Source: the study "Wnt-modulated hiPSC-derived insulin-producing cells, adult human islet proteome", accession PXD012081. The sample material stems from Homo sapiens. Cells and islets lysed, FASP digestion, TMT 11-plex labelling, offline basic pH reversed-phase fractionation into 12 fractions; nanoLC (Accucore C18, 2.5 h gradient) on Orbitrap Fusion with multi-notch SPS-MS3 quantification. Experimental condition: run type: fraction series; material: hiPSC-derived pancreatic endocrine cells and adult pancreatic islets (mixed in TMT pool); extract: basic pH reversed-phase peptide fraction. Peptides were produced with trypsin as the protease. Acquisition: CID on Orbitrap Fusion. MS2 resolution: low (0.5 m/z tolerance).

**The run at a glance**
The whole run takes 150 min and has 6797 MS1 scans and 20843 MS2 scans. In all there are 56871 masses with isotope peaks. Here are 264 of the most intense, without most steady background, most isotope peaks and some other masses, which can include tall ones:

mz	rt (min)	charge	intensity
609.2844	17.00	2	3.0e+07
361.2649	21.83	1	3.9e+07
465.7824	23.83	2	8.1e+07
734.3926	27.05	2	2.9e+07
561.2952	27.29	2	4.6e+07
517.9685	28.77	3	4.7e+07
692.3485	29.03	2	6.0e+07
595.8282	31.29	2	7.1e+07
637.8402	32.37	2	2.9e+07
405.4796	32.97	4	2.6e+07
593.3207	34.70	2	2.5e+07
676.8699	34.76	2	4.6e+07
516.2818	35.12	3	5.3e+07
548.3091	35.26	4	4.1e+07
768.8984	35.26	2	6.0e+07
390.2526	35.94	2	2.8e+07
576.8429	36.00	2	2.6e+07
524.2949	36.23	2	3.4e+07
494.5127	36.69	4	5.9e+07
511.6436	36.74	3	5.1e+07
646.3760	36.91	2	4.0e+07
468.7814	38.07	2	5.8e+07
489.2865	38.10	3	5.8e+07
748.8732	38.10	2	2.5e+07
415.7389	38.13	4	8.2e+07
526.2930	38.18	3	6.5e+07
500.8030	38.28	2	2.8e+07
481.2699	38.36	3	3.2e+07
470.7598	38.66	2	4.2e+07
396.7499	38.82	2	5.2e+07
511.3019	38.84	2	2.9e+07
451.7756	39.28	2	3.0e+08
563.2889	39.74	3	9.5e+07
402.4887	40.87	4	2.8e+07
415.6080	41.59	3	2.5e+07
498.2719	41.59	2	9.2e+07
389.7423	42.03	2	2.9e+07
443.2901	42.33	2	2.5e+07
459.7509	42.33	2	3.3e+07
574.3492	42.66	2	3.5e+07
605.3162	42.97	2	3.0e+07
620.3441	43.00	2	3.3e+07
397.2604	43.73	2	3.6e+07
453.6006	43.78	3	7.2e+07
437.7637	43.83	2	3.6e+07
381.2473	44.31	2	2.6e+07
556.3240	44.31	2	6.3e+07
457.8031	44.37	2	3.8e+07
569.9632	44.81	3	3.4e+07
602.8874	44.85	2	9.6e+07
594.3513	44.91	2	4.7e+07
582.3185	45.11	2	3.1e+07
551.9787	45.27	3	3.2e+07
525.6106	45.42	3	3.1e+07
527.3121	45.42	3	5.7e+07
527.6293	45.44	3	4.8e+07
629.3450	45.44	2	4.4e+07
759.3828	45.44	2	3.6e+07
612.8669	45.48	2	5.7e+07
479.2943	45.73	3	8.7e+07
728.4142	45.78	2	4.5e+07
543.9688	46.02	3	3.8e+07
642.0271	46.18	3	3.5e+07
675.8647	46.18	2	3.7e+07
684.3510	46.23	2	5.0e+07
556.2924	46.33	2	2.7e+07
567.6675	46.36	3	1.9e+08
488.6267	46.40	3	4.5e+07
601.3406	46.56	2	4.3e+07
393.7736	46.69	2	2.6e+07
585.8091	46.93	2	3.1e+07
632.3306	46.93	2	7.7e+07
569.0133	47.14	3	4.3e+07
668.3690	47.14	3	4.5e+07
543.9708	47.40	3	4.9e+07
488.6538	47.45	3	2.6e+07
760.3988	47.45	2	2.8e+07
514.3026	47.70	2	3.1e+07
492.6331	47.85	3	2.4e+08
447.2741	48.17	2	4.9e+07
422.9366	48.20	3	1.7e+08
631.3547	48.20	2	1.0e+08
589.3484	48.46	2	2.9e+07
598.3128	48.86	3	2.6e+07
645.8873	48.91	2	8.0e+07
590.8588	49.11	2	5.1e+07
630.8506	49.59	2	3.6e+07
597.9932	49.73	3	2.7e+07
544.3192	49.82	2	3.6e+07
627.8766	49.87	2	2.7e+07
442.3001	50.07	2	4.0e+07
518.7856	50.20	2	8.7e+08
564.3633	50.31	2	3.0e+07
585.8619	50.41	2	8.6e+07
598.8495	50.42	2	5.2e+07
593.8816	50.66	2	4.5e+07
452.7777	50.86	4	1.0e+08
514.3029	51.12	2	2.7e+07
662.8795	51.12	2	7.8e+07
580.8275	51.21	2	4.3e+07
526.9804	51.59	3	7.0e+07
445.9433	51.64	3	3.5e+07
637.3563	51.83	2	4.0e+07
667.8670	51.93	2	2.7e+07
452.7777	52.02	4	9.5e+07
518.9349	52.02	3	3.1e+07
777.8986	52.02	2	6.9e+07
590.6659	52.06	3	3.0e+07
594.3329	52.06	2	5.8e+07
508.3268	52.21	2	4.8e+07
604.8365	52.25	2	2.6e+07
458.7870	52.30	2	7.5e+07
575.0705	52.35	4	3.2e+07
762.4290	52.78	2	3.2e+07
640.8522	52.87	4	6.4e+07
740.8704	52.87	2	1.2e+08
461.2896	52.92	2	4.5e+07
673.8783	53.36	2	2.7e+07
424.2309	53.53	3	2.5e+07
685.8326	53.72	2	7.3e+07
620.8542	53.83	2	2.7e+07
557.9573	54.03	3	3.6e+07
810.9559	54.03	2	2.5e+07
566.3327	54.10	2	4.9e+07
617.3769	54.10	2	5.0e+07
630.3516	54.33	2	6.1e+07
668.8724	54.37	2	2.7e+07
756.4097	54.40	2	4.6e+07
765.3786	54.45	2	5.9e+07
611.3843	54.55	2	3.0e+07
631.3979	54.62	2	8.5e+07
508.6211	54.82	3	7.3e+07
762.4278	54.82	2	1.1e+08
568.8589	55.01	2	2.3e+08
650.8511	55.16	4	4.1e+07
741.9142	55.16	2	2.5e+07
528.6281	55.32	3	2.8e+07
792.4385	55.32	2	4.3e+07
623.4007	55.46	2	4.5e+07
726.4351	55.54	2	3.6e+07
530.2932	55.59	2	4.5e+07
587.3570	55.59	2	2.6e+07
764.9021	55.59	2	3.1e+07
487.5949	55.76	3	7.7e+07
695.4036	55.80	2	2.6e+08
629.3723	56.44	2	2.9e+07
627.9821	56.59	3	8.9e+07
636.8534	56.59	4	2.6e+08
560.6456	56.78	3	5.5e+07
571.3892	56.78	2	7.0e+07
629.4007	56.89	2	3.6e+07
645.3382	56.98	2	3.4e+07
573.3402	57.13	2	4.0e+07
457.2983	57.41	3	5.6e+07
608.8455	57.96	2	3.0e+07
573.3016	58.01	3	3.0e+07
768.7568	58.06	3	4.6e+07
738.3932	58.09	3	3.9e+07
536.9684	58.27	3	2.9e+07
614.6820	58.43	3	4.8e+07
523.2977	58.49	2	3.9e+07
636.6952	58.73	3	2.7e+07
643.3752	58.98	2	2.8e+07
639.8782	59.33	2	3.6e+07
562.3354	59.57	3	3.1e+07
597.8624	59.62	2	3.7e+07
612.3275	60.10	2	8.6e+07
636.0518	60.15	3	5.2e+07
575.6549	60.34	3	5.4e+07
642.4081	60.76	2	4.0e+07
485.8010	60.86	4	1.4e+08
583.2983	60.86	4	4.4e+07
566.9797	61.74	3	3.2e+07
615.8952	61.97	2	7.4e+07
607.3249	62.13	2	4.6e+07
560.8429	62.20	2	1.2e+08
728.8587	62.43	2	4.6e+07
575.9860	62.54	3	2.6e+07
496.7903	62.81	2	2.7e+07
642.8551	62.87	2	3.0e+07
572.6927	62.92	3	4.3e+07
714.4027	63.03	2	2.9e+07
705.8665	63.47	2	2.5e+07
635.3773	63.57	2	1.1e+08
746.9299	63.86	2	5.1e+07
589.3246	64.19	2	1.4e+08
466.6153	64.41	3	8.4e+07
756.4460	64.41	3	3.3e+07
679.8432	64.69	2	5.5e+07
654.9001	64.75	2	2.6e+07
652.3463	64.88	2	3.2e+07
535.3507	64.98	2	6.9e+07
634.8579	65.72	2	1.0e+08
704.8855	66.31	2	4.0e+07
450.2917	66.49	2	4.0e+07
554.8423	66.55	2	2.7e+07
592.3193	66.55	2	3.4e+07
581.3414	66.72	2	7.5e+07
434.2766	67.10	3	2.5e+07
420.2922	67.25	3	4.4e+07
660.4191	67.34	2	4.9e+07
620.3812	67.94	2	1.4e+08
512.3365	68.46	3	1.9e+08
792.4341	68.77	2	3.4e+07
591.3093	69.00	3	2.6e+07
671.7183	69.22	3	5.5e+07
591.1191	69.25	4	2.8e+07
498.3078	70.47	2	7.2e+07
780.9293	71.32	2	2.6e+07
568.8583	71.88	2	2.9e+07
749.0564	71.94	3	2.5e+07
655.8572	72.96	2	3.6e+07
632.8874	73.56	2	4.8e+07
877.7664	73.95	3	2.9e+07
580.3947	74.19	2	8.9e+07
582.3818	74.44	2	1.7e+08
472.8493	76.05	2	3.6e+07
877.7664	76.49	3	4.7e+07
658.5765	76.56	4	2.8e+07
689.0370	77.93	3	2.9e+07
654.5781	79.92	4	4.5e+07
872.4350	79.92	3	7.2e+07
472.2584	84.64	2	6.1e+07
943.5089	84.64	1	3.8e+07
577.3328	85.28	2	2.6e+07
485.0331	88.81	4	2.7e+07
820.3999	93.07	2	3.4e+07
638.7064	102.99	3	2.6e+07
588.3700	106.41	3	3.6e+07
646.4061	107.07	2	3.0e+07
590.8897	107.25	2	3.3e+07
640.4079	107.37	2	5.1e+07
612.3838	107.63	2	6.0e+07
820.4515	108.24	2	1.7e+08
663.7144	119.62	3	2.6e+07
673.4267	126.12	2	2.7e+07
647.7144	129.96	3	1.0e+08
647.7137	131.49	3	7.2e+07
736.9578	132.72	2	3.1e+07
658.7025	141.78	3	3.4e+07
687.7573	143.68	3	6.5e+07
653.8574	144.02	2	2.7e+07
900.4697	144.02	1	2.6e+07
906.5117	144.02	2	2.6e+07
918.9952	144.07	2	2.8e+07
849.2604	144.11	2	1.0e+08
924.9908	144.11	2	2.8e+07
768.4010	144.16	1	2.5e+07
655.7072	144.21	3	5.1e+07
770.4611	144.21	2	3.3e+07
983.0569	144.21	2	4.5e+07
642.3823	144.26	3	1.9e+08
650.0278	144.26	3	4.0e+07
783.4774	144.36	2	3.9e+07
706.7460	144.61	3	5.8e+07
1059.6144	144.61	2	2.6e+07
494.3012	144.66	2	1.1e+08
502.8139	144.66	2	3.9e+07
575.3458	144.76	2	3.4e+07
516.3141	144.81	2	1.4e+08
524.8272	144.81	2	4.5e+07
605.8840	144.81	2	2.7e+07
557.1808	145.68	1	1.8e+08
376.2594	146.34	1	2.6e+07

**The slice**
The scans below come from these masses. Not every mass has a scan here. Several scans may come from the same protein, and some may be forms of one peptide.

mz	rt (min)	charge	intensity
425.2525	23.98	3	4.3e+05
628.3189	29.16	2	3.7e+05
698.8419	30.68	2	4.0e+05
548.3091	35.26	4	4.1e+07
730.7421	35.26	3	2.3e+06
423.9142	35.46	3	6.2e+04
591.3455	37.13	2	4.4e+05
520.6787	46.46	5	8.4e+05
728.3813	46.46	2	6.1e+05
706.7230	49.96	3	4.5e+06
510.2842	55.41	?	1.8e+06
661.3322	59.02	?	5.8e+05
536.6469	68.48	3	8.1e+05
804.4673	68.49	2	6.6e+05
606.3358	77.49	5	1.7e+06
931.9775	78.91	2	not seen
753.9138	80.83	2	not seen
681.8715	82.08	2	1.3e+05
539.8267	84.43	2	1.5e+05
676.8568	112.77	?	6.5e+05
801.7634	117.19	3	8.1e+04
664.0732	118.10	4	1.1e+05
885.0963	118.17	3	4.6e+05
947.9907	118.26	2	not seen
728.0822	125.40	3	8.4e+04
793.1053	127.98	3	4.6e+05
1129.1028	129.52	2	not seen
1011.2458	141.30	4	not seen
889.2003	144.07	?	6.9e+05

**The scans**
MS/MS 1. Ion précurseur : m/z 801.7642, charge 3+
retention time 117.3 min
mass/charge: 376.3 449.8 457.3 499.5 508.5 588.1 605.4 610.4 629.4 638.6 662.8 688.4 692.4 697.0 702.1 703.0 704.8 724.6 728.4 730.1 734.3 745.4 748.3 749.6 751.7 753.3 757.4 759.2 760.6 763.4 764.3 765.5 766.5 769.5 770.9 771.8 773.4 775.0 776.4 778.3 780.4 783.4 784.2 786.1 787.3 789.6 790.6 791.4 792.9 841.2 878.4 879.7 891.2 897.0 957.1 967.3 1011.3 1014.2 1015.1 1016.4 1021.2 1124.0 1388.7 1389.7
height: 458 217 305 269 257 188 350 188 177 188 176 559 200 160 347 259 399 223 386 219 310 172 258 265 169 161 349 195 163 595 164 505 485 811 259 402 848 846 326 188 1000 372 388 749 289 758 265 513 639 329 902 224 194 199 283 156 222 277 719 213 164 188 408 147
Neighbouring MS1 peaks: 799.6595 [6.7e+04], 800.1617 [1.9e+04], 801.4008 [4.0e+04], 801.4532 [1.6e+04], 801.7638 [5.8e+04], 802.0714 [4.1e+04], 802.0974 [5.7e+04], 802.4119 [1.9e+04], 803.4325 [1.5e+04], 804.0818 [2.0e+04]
Rank 1: [TMT6plex]-C[Carbamidomethyl]SGPGLPLYTLHSSVNDK[TMT6plex]
Assignment confidence: confident
Labelled peaks: 376.3: y1, 508.5: y7^2, 588.1: b9^2, 605.4: y3, 629.4: b10-18^2, 638.6: b10^2, 688.4: b5, 697.0: y10^2, 753.3: y11^2, 763.4: b12^2, 783.4: b6-18, 791.4: y5, 878.4: y6, 891.2: b15-18^2, 957.1: b16^2, 1388.7: b11, 1389.7: b11 M+1

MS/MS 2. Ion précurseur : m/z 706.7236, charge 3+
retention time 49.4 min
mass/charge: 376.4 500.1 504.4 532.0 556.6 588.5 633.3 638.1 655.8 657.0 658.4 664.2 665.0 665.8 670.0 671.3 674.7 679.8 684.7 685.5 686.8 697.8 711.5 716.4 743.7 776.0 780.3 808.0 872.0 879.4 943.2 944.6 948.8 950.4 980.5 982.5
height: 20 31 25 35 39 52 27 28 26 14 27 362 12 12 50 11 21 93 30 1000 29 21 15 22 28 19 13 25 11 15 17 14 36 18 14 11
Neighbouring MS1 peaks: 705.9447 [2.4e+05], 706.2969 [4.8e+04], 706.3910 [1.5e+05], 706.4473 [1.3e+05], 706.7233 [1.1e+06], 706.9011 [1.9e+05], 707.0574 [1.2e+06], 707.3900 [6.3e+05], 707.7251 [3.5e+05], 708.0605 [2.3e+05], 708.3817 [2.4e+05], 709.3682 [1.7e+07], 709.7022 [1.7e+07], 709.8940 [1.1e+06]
Rank 1: [TMT6plex]-K[TMT6plex]M[Oxidation]AQELYM[Oxidation]EQK[TMT6plex]
Assignment confidence: probable
Labelled peaks: 504.4: y2, 532.0: b5^2, 588.5: b6^2, 633.3: y3, 670.0: b7^2, 716.4: b2-18, 743.7: b8^2, 808.0: b9^2

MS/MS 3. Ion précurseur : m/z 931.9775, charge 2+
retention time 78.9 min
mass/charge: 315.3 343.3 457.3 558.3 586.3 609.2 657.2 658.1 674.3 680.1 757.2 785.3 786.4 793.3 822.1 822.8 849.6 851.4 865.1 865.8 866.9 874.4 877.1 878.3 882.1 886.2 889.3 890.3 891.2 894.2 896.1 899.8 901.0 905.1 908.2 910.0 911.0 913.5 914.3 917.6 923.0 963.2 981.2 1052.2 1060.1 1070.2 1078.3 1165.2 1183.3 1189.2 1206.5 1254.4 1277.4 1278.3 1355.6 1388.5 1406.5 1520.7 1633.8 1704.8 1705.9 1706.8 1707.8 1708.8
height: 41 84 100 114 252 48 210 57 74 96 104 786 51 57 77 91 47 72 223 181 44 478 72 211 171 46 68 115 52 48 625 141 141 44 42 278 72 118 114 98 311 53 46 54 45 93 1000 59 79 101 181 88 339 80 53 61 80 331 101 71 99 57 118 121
Rank 1: [TMT6plex]-LNEAQPSTIATSMRD
Assignment confidence: confident
Labelled peaks: 315.3: a1, 343.3: b1, 457.3: b2, 558.3: a3, 586.3: b3, 609.2: y5, 657.2: b4, 658.1: b4 M+1, 680.1: y6, 757.2: a5, 785.3: b5, 786.4: b5 M+1, 793.3: y7, 882.1: b6, 894.2: y8, 923.0: prec-18^2, 963.2: y9-18, 981.2: y9, 1070.2: b8, 1078.3: y10, 1183.3: b9, 1206.5: y11, 1254.4: b10, 1277.4: y12, 1278.3: y12 M+1, 1355.6: b11, 1388.5: y13-18, 1406.5: y13, 1520.7: y14

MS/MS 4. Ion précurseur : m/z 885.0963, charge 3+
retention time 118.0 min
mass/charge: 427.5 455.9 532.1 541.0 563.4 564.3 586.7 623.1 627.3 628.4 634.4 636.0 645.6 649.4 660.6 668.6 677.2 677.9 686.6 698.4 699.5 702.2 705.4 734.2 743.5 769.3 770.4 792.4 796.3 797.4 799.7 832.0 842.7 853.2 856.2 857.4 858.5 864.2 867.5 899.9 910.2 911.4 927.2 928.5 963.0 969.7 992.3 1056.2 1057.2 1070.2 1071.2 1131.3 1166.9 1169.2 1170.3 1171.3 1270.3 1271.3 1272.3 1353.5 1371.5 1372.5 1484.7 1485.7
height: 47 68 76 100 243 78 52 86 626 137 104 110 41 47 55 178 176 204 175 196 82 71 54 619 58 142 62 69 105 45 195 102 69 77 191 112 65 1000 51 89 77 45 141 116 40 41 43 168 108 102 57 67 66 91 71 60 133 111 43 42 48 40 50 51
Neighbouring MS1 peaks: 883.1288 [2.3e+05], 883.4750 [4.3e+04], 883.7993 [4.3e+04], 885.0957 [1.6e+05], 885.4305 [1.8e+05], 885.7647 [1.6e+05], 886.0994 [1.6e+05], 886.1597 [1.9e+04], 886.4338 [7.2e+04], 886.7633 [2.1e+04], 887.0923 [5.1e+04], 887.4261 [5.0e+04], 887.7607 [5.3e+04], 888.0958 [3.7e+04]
Rank 1: [TMT6plex]-M[Oxidation]TGGGFGGC[Carbamidomethyl]TVTLLEASAAPHAM[Oxidation]R
Assignment confidence: confident
Labelled peaks: 627.3: y5, 628.4: y5 M+1, 677.2: b12-18^2, 686.6: b12^2, 698.4: y6, 699.5: y6 M+1, 734.2: b13-18^2, 769.3: y7, 770.4: y7 M+1, 792.4: y15^2, 796.3: b6, 797.4: b6 M+1, 799.7: b14^2, 853.2: b7, 856.2: y8, 857.4: y8 M+1, 864.2: b15^2, 899.9: b16^2, 927.2: y9, 1056.2: y10, 1057.2: y10 M+1, 1070.2: b9, 1071.2: b9 M+1, 1169.2: y11, 1170.3: y11 M+1, 1270.3: b11, 1271.3: b11 M+1, 1353.5: b12-18, 1371.5: b12, 1372.5: b12 M+1, 1484.7: b13, 1485.7: b13 M+1

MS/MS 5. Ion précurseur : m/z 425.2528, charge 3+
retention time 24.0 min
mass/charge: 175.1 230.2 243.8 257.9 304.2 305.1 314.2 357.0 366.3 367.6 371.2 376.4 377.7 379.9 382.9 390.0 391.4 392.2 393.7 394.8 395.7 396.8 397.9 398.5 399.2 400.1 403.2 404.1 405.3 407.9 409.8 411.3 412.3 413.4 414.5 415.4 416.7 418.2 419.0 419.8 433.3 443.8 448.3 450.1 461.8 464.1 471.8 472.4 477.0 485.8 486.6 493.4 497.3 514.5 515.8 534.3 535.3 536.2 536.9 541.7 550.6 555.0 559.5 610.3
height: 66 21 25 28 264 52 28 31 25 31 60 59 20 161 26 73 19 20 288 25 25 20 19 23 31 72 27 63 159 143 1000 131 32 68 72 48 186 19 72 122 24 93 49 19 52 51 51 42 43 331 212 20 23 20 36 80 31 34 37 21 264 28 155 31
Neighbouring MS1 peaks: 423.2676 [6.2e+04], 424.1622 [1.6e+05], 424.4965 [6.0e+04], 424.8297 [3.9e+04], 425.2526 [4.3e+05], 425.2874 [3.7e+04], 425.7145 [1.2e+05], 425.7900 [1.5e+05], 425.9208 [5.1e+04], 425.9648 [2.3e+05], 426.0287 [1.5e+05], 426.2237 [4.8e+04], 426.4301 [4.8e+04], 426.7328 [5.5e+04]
Rank 1: [TMT6plex]-RQLITEER
Assignment confidence: confident
Labelled peaks: 175.1: y1, 304.2: y2, 433.3: y3, 485.8: b6^2, 534.3: y4, 535.3: y4 M+1, 550.6: b7^2

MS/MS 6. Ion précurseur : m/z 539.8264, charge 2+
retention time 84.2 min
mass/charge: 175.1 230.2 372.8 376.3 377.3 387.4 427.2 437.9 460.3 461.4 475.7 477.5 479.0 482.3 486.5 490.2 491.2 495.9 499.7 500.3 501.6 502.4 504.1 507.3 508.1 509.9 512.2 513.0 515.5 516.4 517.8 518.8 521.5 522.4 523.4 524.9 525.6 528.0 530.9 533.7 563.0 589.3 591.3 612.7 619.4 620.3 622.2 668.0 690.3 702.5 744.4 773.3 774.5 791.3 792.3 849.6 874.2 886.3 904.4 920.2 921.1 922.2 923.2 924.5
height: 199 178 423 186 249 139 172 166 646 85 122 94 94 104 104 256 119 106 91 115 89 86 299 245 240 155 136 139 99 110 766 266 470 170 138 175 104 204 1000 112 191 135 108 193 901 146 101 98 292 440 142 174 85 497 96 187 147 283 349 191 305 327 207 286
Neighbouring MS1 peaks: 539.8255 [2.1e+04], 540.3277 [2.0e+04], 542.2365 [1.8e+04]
Rank 1: [TMT6plex]-FLEATLR
Assignment confidence: confident
Labelled peaks: 175.1: y1, 377.3: b1, 460.3: y4, 461.4: y4 M+1, 490.2: b2, 530.9: prec-18^2, 589.3: y5, 591.3: a3, 619.4: b3, 620.3: b3 M+1, 690.3: b4, 702.5: y6, 791.3: b5, 792.3: b5 M+1, 904.4: b6

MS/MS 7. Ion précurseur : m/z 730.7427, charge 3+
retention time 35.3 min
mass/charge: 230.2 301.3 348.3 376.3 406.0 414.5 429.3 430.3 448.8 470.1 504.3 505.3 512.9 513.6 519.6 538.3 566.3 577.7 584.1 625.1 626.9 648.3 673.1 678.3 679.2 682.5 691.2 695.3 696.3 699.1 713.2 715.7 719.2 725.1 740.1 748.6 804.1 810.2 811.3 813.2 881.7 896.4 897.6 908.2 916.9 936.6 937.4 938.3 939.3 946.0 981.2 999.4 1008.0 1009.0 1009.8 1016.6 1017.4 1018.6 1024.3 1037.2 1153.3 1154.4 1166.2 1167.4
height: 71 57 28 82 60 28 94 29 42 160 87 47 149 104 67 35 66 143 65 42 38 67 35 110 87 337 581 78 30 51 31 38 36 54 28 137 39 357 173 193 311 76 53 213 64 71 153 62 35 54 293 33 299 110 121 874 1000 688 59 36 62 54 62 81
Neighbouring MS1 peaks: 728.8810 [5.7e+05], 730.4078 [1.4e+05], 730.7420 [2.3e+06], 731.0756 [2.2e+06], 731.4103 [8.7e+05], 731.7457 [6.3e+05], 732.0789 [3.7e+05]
Rank 1: [TMT6plex]-AQHEDQVEQYK[TMT6plex]K[TMT6plex]
Assignment confidence: confident
Labelled peaks: 301.3: b1, 348.3: b4^2, 376.3: y1, 429.3: b2, 430.3: b2 M+1, 448.8: y3^2, 470.1: b6^2, 512.9: y4^2, 538.3: a3, 566.3: b3, 577.7: y5^2, 626.9: y6^2, 678.3: b4-17, 691.2: y7^2, 695.3: b4, 696.3: b4 M+1, 748.6: y8^2, 810.2: b5, 811.3: b5 M+1, 813.2: y9^2, 881.7: y10^2, 908.2: b11^2

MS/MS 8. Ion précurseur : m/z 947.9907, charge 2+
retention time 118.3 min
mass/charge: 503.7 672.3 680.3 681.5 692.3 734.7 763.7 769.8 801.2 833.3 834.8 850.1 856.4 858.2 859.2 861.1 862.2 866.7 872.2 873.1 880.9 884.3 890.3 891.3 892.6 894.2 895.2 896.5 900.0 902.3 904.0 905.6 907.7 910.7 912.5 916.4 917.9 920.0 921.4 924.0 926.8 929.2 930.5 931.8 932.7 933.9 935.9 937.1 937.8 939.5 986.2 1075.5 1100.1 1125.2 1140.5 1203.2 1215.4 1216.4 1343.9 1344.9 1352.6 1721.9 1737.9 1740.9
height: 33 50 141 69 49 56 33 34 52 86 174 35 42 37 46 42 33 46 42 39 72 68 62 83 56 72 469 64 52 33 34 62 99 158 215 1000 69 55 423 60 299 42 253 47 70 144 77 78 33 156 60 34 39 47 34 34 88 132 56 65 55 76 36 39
Rank 1: [TMT6plex]-SQVQVSLEDYINDR
Assignment confidence: possible
Labelled peaks: 672.3: b4, 680.3: y5, 1215.4: b9

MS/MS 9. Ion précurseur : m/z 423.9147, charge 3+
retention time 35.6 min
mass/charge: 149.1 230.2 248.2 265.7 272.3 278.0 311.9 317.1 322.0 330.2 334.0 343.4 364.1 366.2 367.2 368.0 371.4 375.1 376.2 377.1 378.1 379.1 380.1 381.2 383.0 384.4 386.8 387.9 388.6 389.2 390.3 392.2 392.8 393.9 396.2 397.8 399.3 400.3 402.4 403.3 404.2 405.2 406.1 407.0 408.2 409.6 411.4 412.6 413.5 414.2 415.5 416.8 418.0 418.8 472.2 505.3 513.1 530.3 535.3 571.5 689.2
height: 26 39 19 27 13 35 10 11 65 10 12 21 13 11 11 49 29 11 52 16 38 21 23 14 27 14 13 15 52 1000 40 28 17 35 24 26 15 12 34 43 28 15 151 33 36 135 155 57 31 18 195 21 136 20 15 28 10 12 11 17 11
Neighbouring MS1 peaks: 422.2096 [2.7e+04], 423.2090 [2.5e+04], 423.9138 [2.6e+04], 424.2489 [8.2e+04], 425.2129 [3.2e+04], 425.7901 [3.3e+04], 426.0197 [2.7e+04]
Rank 1: no peptide assigned

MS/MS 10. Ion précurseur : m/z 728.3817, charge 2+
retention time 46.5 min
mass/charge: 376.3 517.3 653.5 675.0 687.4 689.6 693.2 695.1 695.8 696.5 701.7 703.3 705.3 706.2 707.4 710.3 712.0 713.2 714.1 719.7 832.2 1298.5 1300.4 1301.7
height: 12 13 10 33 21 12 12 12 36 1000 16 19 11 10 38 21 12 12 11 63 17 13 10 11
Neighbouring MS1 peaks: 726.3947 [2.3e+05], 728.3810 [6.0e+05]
Rank 1: [TMT6plex]-ESAWEM[Oxidation]TK[TMT6plex]
Assignment confidence: probable
Labelled peaks: no assignments

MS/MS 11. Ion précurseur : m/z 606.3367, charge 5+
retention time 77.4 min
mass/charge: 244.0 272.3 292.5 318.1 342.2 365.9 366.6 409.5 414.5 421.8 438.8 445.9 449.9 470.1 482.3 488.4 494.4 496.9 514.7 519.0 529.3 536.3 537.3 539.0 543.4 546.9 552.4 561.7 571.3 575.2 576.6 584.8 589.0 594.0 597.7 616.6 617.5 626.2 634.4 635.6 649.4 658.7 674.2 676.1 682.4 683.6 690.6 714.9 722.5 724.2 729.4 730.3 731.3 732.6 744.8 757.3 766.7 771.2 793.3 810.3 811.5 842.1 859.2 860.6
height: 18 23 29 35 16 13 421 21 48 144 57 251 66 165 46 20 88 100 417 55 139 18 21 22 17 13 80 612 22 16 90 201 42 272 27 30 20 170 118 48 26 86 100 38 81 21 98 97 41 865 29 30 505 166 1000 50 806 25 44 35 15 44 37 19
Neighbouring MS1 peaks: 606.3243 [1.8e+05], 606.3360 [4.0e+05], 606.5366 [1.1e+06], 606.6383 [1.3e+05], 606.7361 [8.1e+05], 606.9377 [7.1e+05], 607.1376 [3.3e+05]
Rank 1: [TMT6plex]-TEEQGIPRPLHPPPPPPVQPPQHPR
Assignment confidence: confident
Labelled peaks: 272.3: y2, 366.6: y6^2, 514.7: y14^3, 529.3: b12^3, 537.3: y4, 561.7: b13^3, 594.0: b14^3, 626.2: b15^3, 634.4: y5, 658.7: b16^3, 674.2: y12^2, 682.4: y18^3, 722.5: y13^2, 724.2: b18^3, 731.3: y6, 744.8: b11^2, 757.3: b5-17, 766.7: b19^3

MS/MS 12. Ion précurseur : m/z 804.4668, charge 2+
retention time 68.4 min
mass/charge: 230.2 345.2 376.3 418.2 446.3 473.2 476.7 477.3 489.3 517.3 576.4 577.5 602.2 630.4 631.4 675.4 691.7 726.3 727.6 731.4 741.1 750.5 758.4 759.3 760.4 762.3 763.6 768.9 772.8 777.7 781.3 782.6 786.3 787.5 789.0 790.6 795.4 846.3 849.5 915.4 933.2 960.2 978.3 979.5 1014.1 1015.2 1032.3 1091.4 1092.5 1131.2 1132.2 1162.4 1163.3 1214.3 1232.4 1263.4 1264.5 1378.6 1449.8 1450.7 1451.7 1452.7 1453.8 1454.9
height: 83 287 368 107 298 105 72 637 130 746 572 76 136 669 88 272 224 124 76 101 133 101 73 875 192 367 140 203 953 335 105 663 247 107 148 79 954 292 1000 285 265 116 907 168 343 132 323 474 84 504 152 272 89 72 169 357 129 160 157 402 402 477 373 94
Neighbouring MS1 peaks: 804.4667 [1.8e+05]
Rank 1: [TMT6plex]-DTAIESSVVTK[TMT6plex]
Assignment confidence: confident
Labelled peaks: 345.2: b1, 376.3: y1, 418.2: a2, 446.3: b2, 477.3: y2, 489.3: a3, 517.3: b3, 576.4: y3, 577.5: y3 M+1, 602.2: a4, 630.4: b4, 631.4: b4 M+1, 675.4: y4, 759.3: b5, 760.4: b5 M+1, 762.3: y5, 795.4: prec-18^2, 846.3: b6, 849.5: y6, 915.4: b7-18, 933.2: b7, 978.3: y7, 1032.3: b8, 1091.4: y8, 1092.5: y8 M+1, 1162.4: y9, 1163.3: y9 M+1, 1232.4: b10, 1263.4: y10, 1264.5: y10 M+1

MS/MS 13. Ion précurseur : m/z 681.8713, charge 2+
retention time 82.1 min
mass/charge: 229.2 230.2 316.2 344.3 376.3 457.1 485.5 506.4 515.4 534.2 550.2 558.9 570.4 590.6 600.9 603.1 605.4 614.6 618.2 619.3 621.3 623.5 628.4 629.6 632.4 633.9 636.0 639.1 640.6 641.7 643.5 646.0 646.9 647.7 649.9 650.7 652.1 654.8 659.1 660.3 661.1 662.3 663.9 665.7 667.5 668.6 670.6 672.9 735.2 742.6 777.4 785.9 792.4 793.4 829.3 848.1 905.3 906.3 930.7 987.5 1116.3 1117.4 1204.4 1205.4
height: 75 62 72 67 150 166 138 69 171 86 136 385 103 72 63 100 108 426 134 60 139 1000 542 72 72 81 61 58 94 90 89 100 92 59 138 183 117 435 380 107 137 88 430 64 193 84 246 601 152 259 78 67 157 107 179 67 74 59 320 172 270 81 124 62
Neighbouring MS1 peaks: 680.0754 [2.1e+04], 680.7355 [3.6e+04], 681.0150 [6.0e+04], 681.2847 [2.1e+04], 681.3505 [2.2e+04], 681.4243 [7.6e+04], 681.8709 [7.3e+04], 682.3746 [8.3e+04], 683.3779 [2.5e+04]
Rank 1: [TMT6plex]-TALINSTGEEV
Assignment confidence: confident
Labelled peaks: 229.2: y2-18, 376.3: y3, 515.4: b3, 534.2: y5, 621.3: y6, 628.4: b4, 629.6: b4 M+1, 672.9: prec-18^2, 735.2: y7, 742.6: b5, 829.3: b6, 930.7: b7, 987.5: b8

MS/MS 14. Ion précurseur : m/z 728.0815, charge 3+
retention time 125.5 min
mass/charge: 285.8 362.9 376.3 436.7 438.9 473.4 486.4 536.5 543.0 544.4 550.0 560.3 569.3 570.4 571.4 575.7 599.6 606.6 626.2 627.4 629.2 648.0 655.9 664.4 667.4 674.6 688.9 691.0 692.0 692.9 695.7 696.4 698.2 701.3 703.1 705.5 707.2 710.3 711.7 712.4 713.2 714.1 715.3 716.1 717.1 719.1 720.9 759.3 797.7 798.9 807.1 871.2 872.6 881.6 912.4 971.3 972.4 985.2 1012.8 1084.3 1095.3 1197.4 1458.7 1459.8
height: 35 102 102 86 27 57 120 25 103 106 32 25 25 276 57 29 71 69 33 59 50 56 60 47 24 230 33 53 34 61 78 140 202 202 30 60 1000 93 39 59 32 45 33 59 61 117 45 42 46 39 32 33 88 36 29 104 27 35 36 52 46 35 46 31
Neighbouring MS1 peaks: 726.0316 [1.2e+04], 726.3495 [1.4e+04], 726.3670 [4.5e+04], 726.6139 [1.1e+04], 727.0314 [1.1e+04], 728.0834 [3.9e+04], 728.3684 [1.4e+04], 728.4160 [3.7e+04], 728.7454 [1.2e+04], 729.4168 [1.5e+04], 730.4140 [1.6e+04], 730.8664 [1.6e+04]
Rank 1: [TMT6plex]-SQDAQLVLLNM[Oxidation]PGPPK[TMT6plex]
Assignment confidence: confident
Labelled peaks: 285.8: y3^2, 362.9: y5^2, 376.3: y1, 436.7: b6^2 or y6^2, 473.4: y2, 486.4: b7^2, 543.0: b8^2, 550.0: y8^2, 560.3: b3, 570.4: y3, 571.4: y3 M+1, 599.6: b9^2, 606.6: y9^2, 627.4: y4, 655.9: y10^2, 712.4: y11^2, 759.3: b5, 807.1: b13^2, 872.6: b6, 971.3: b7, 972.4: b7 M+1, 1458.7: b11, 1459.8: b11 M+1

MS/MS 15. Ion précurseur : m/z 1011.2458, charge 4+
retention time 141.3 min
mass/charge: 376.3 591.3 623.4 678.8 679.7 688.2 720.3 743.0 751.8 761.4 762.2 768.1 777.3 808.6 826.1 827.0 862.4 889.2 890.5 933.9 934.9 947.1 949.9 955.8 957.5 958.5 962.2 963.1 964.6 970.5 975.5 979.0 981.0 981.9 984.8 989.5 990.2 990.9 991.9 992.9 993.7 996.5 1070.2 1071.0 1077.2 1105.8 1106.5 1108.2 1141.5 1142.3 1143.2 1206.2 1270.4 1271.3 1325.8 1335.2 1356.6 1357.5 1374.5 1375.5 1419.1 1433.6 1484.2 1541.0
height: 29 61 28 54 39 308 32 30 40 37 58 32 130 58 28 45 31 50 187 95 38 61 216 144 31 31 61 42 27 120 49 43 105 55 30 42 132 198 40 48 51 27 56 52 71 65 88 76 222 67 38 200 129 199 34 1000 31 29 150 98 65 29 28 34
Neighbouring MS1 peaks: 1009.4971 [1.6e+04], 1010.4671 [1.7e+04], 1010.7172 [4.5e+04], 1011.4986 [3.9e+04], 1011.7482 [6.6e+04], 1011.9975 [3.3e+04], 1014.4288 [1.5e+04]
Rank 1: [TMT6plex]-QTMAEVFEK[TMT6plex]EQSIC[Carbamidomethyl]AAEEQPAEDGQGETNK[TMT6plex]
Assignment confidence: confident
Labelled peaks: 591.3: y3, 688.2: y11^2, 720.3: y4, 751.8: y12^2, 777.3: y5, 889.2: b6, 890.5: b11^2, 933.9: b12^2, 962.2: y7, 963.1: y7 M+1, 990.9: b13^2, 1077.2: y8, 1106.5: b15^2, 1141.5: b16^2, 1206.2: y9 or b17^2, 1270.4: b18^2, 1374.5: y11, 1375.5: y11 M+1

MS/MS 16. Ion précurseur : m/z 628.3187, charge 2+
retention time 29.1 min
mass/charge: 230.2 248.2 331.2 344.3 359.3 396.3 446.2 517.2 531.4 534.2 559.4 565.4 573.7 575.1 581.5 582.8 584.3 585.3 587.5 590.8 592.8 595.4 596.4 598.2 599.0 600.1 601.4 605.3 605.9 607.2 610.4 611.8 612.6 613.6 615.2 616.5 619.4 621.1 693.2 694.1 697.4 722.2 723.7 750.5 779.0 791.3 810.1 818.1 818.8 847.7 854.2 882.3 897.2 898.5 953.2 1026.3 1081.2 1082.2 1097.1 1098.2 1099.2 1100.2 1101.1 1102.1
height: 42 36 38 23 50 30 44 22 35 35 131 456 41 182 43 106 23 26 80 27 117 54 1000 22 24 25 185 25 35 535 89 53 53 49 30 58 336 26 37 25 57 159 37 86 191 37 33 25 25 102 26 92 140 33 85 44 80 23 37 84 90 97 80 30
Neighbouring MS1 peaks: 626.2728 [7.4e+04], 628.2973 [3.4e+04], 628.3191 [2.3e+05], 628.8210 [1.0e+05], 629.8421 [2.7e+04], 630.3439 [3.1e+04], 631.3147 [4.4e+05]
Rank 1: [TMT6plex]-ESLYC[Carbamidomethyl]AQR
Assignment confidence: confident
Labelled peaks: 446.2: b2, 534.2: y4, 559.4: b3, 619.4: prec-18^2, 722.2: b4, 882.3: b5, 897.2: y7, 953.2: b6, 1081.2: b7, 1082.2: b7 M+1

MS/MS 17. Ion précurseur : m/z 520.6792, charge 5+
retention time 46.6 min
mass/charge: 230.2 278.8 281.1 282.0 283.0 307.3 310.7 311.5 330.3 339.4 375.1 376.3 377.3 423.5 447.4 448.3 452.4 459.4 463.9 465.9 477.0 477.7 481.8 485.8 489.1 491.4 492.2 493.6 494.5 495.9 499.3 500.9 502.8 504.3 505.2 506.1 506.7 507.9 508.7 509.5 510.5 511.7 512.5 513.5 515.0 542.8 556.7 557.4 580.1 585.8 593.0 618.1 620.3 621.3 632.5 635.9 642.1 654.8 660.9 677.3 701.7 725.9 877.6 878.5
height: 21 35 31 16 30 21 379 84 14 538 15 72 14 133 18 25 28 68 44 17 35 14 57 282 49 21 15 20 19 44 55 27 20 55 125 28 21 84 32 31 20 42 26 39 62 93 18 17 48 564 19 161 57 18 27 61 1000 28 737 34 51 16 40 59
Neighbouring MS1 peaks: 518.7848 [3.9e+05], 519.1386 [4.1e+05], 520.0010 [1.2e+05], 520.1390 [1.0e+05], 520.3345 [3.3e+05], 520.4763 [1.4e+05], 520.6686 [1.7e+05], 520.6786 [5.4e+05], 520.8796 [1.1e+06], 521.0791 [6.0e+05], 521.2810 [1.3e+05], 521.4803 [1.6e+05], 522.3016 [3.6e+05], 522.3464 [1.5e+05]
Rank 1: [TMT6plex]-K[TMT6plex]RPDEVPDDDEPAGPM[Oxidation]K[TMT6plex]
Assignment confidence: likely
Labelled peaks: 310.7: y3^2, 339.4: y4^2, 376.3: y1, 377.3: y1 M+1, 423.5: y6^2, 505.2: y2-18, 506.1: y2-18 M+1, 542.8: b5^2 or b10^3, 585.8: b11^3, 618.1: b12^3, 620.3: y3, 621.3: y3 M+1, 642.1: b13^3, 677.3: y4

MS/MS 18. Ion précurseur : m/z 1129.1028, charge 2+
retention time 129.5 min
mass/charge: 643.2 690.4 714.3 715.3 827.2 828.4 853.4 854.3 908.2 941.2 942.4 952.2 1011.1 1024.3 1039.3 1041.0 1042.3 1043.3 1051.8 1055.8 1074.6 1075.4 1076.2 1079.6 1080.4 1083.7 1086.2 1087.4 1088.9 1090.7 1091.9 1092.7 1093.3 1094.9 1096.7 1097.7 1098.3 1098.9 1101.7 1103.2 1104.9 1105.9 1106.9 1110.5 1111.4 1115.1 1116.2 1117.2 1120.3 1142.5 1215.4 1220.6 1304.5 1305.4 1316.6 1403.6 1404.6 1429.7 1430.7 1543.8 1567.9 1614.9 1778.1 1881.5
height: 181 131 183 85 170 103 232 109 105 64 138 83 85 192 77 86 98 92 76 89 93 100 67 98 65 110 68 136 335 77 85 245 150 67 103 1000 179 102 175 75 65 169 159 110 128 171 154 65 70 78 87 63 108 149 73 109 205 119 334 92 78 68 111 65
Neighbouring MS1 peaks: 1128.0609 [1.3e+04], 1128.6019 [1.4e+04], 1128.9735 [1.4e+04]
Rank 1: [TMT6plex]-SYYAIN[Deamidated]TVYVYGQEK[TMT6plex]
Assignment confidence: likely
Alternatives: [TMT6plex]-SYYAINTVYVYGQEK[TMT6plex] selected as M+1, unlikely
Either deamidation, or the instrument picked a heavier isotope.
Labelled peaks for the leading candidate: 643.2: b3, 690.4: y4, 714.3: b4, 715.3: b4 M+1, 827.2: b5, 828.4: b5 M+1, 853.4: y5, 854.3: y5 M+1, 942.4: b6, 1120.3: prec-18^2, 1142.5: b8, 1404.6: b10, 1430.7: y10, 1543.8: y11, 1567.9: b11, 1614.9: y12

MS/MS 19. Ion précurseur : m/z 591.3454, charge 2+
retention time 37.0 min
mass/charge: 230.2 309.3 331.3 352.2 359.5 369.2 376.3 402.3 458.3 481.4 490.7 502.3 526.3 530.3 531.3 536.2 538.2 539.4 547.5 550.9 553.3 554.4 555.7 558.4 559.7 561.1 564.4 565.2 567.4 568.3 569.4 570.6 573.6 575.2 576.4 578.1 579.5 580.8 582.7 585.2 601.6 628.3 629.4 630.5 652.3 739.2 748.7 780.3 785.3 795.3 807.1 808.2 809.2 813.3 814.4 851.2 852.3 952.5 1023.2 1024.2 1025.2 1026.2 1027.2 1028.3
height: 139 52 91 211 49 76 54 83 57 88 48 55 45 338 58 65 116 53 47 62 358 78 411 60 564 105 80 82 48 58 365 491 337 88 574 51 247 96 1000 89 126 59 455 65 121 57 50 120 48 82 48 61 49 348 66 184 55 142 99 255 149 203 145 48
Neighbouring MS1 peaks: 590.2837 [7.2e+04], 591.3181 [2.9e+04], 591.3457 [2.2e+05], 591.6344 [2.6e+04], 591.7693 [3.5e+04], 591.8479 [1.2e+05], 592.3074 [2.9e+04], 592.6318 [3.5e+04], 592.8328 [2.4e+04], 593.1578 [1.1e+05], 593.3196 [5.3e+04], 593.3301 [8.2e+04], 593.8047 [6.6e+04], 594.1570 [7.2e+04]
Rank 1: [TMT6plex]-TAQVPSPPR
Assignment confidence: confident
Labelled peaks: 331.3: b1, 352.2: y3-17, 369.2: y3, 402.3: b2, 502.3: a3, 530.3: b3, 531.3: b3 M+1, 536.2: y5-17, 553.3: y5, 554.4: y5 M+1, 582.7: prec-18^2, 629.4: b4, 630.5: b4 M+1, 652.3: y6, 780.3: y7, 795.3: b6-18, 813.3: b6, 814.4: b6 M+1, 851.2: y8, 852.3: y8 M+1

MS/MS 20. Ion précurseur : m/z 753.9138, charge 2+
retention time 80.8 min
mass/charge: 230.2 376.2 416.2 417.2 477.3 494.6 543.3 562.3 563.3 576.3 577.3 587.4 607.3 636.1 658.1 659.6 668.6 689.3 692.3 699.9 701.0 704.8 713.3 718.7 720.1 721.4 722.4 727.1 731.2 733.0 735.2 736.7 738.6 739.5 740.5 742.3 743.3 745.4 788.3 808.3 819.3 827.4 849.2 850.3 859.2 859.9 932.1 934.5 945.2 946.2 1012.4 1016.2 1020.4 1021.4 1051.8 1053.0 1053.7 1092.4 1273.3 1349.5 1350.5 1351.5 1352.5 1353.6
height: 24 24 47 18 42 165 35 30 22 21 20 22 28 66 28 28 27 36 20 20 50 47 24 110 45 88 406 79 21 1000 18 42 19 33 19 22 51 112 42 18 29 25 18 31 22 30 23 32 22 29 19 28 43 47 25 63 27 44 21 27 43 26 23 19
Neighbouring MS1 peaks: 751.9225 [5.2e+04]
Rank 1: [TMT6plex]-ADLESAEWK[TMT6plex]
Assignment confidence: probable
Labelled peaks: 376.2: y1, 416.2: b2, 417.2: b2 M+1, 562.3: y2

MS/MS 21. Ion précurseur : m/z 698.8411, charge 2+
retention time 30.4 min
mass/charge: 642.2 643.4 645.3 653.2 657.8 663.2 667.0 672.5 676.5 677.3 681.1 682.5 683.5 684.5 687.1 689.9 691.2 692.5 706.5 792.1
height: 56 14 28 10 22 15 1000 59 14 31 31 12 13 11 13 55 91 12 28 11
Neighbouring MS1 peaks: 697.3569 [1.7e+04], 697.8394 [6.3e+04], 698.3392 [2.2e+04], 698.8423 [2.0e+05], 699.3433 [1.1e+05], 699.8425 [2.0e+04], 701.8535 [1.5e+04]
Rank 1: [TMT6plex]-VC[Carbamidomethyl]SDTPSVM[Oxidation]R
Assignment confidence: possible
Labelled peaks: 689.9: prec-18^2, 691.2: b4

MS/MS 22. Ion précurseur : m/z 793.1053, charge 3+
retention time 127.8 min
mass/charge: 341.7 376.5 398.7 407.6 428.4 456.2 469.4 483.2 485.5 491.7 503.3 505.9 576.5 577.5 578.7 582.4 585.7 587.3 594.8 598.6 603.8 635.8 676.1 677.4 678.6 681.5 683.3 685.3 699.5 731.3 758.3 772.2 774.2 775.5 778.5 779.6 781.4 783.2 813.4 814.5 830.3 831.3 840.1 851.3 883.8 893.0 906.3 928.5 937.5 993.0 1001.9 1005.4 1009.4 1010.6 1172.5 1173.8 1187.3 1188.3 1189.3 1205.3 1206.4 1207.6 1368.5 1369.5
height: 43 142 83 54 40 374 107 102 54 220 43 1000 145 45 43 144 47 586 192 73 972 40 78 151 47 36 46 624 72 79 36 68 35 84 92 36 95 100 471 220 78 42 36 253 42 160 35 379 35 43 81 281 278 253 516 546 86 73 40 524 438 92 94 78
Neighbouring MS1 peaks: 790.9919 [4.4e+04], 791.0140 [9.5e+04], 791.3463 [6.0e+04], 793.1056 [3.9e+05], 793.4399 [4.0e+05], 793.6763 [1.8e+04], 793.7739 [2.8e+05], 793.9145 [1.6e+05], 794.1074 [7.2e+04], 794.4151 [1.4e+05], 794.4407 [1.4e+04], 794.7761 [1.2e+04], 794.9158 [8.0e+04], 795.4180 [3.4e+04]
Rank 1: [TMT6plex]-IAALTNPVYPSDQTTAEK[TMT6plex]
Assignment confidence: confident
Labelled peaks: 576.5: y3, 577.5: y3 M+1, 587.3: b9^2, 594.8: y9-17^2 or y9-18^2, 677.4: y4, 678.6: y4 M+1, 681.5: b5-18, 685.3: y10^2, 699.5: b5, 778.5: y5, 779.6: y5 M+1, 783.2: y12^2, 813.4: b6, 814.5: b6 M+1, 840.1: y13^2, 851.3: b14^2, 906.3: y6, 1001.9: b17^2, 1172.5: b9, 1205.3: y9, 1206.4: y9 M+1, 1368.5: y10, 1369.5: y10 M+1

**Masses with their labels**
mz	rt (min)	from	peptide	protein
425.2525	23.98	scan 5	[TMT6plex]-RQLITEER	DPP4
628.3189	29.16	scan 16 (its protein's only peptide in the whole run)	[TMT6plex]-ESLYC[Carbamidomethyl]AQR	SREBF2 (rests on one peptide)
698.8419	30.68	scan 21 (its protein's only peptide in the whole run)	[TMT6plex]-VC[Carbamidomethyl]SDTPSVM[Oxidation]R (uncertain)	PGAP6, if the peptide is right (rests on one peptide)
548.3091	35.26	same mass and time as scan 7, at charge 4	[TMT6plex]-AQHEDQVEQYK[TMT6plex]K[TMT6plex]	LMNA
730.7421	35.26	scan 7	[TMT6plex]-AQHEDQVEQYK[TMT6plex]K[TMT6plex]	LMNA
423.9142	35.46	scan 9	not assigned	-
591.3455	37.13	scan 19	[TMT6plex]-TAQVPSPPR	ACIN1
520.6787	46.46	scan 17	[TMT6plex]-K[TMT6plex]RPDEVPDDDEPAGPM[Oxidation]K[TMT6plex] (uncertain)	NPTN, if the peptide is right
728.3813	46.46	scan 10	[TMT6plex]-ESAWEM[Oxidation]TK[TMT6plex]	CLCN3
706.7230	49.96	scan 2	[TMT6plex]-K[TMT6plex]M[Oxidation]AQELYM[Oxidation]EQK[TMT6plex]	EIF3B
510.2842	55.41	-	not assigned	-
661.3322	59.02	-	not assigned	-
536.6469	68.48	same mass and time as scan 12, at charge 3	[TMT6plex]-DTAIESSVVTK[TMT6plex]	P2RX3
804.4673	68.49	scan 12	[TMT6plex]-DTAIESSVVTK[TMT6plex]	P2RX3
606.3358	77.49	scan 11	[TMT6plex]-TEEQGIPRPLHPPPPPPVQPPQHPR	ACIN1
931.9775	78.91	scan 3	[TMT6plex]-LNEAQPSTIATSMRD	EIF6
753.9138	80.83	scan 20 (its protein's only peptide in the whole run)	[TMT6plex]-ADLESAEWK[TMT6plex]	METTL24 (rests on one peptide)
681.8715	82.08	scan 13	[TMT6plex]-TALINSTGEEV	LMNA
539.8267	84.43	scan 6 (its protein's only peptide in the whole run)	[TMT6plex]-FLEATLR	QPCTL (rests on one peptide)
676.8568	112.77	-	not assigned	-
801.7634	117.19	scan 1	[TMT6plex]-C[Carbamidomethyl]SGPGLPLYTLHSSVNDK[TMT6plex]	DPP4
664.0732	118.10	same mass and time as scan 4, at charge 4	[TMT6plex]-M[Oxidation]TGGGFGGC[Carbamidomethyl]TVTLLEASAAPHAM[Oxidation]R	GALK1
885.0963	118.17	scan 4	[TMT6plex]-M[Oxidation]TGGGFGGC[Carbamidomethyl]TVTLLEASAAPHAM[Oxidation]R	GALK1
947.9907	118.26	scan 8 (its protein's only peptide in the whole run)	[TMT6plex]-SQVQVSLEDYINDR (uncertain)	HNF4A, if the peptide is right (rests on one peptide)
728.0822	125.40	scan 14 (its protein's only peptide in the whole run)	[TMT6plex]-SQDAQLVLLNM[Oxidation]PGPPK[TMT6plex]	SLC12A7 (rests on one peptide)
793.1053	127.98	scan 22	[TMT6plex]-IAALTNPVYPSDQTTAEK[TMT6plex]	P2RX3
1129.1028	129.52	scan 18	[TMT6plex]-SYYAIN[Deamidated]TVYVYGQEK[TMT6plex] (uncertain)	RHOT1
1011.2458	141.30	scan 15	[TMT6plex]-QTMAEVFEK[TMT6plex]EQSIC[Carbamidomethyl]AAEEQPAEDGQGETNK[TMT6plex]	SEC63
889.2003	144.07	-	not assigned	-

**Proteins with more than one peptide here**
- Scans 1 and 5: 2 peptides of Dipeptidyl peptidase 4 (DPP4, P27487). These scans cover residues 140-147 and 472-489 of its 766 residues.
- Scans 7 and 13: 2 peptides of Prelamin-A/C (LMNA, P02545). These scans cover residues 250-261 and 528-538 of its 664 residues.
- Scans 11 and 19: 2 peptides of Apoptotic chromatin condensation inducer in the nucleus (ACIN1, Q9UKV3). These scans cover residues 999-1007 and 1108-1132 of its 1341 residues.
- Scans 12 and 22: 2 peptides of P2X purinoceptor 3 (P2RX3, P56373). These scans cover residues 53-63 and 368-385 of its 397 residues.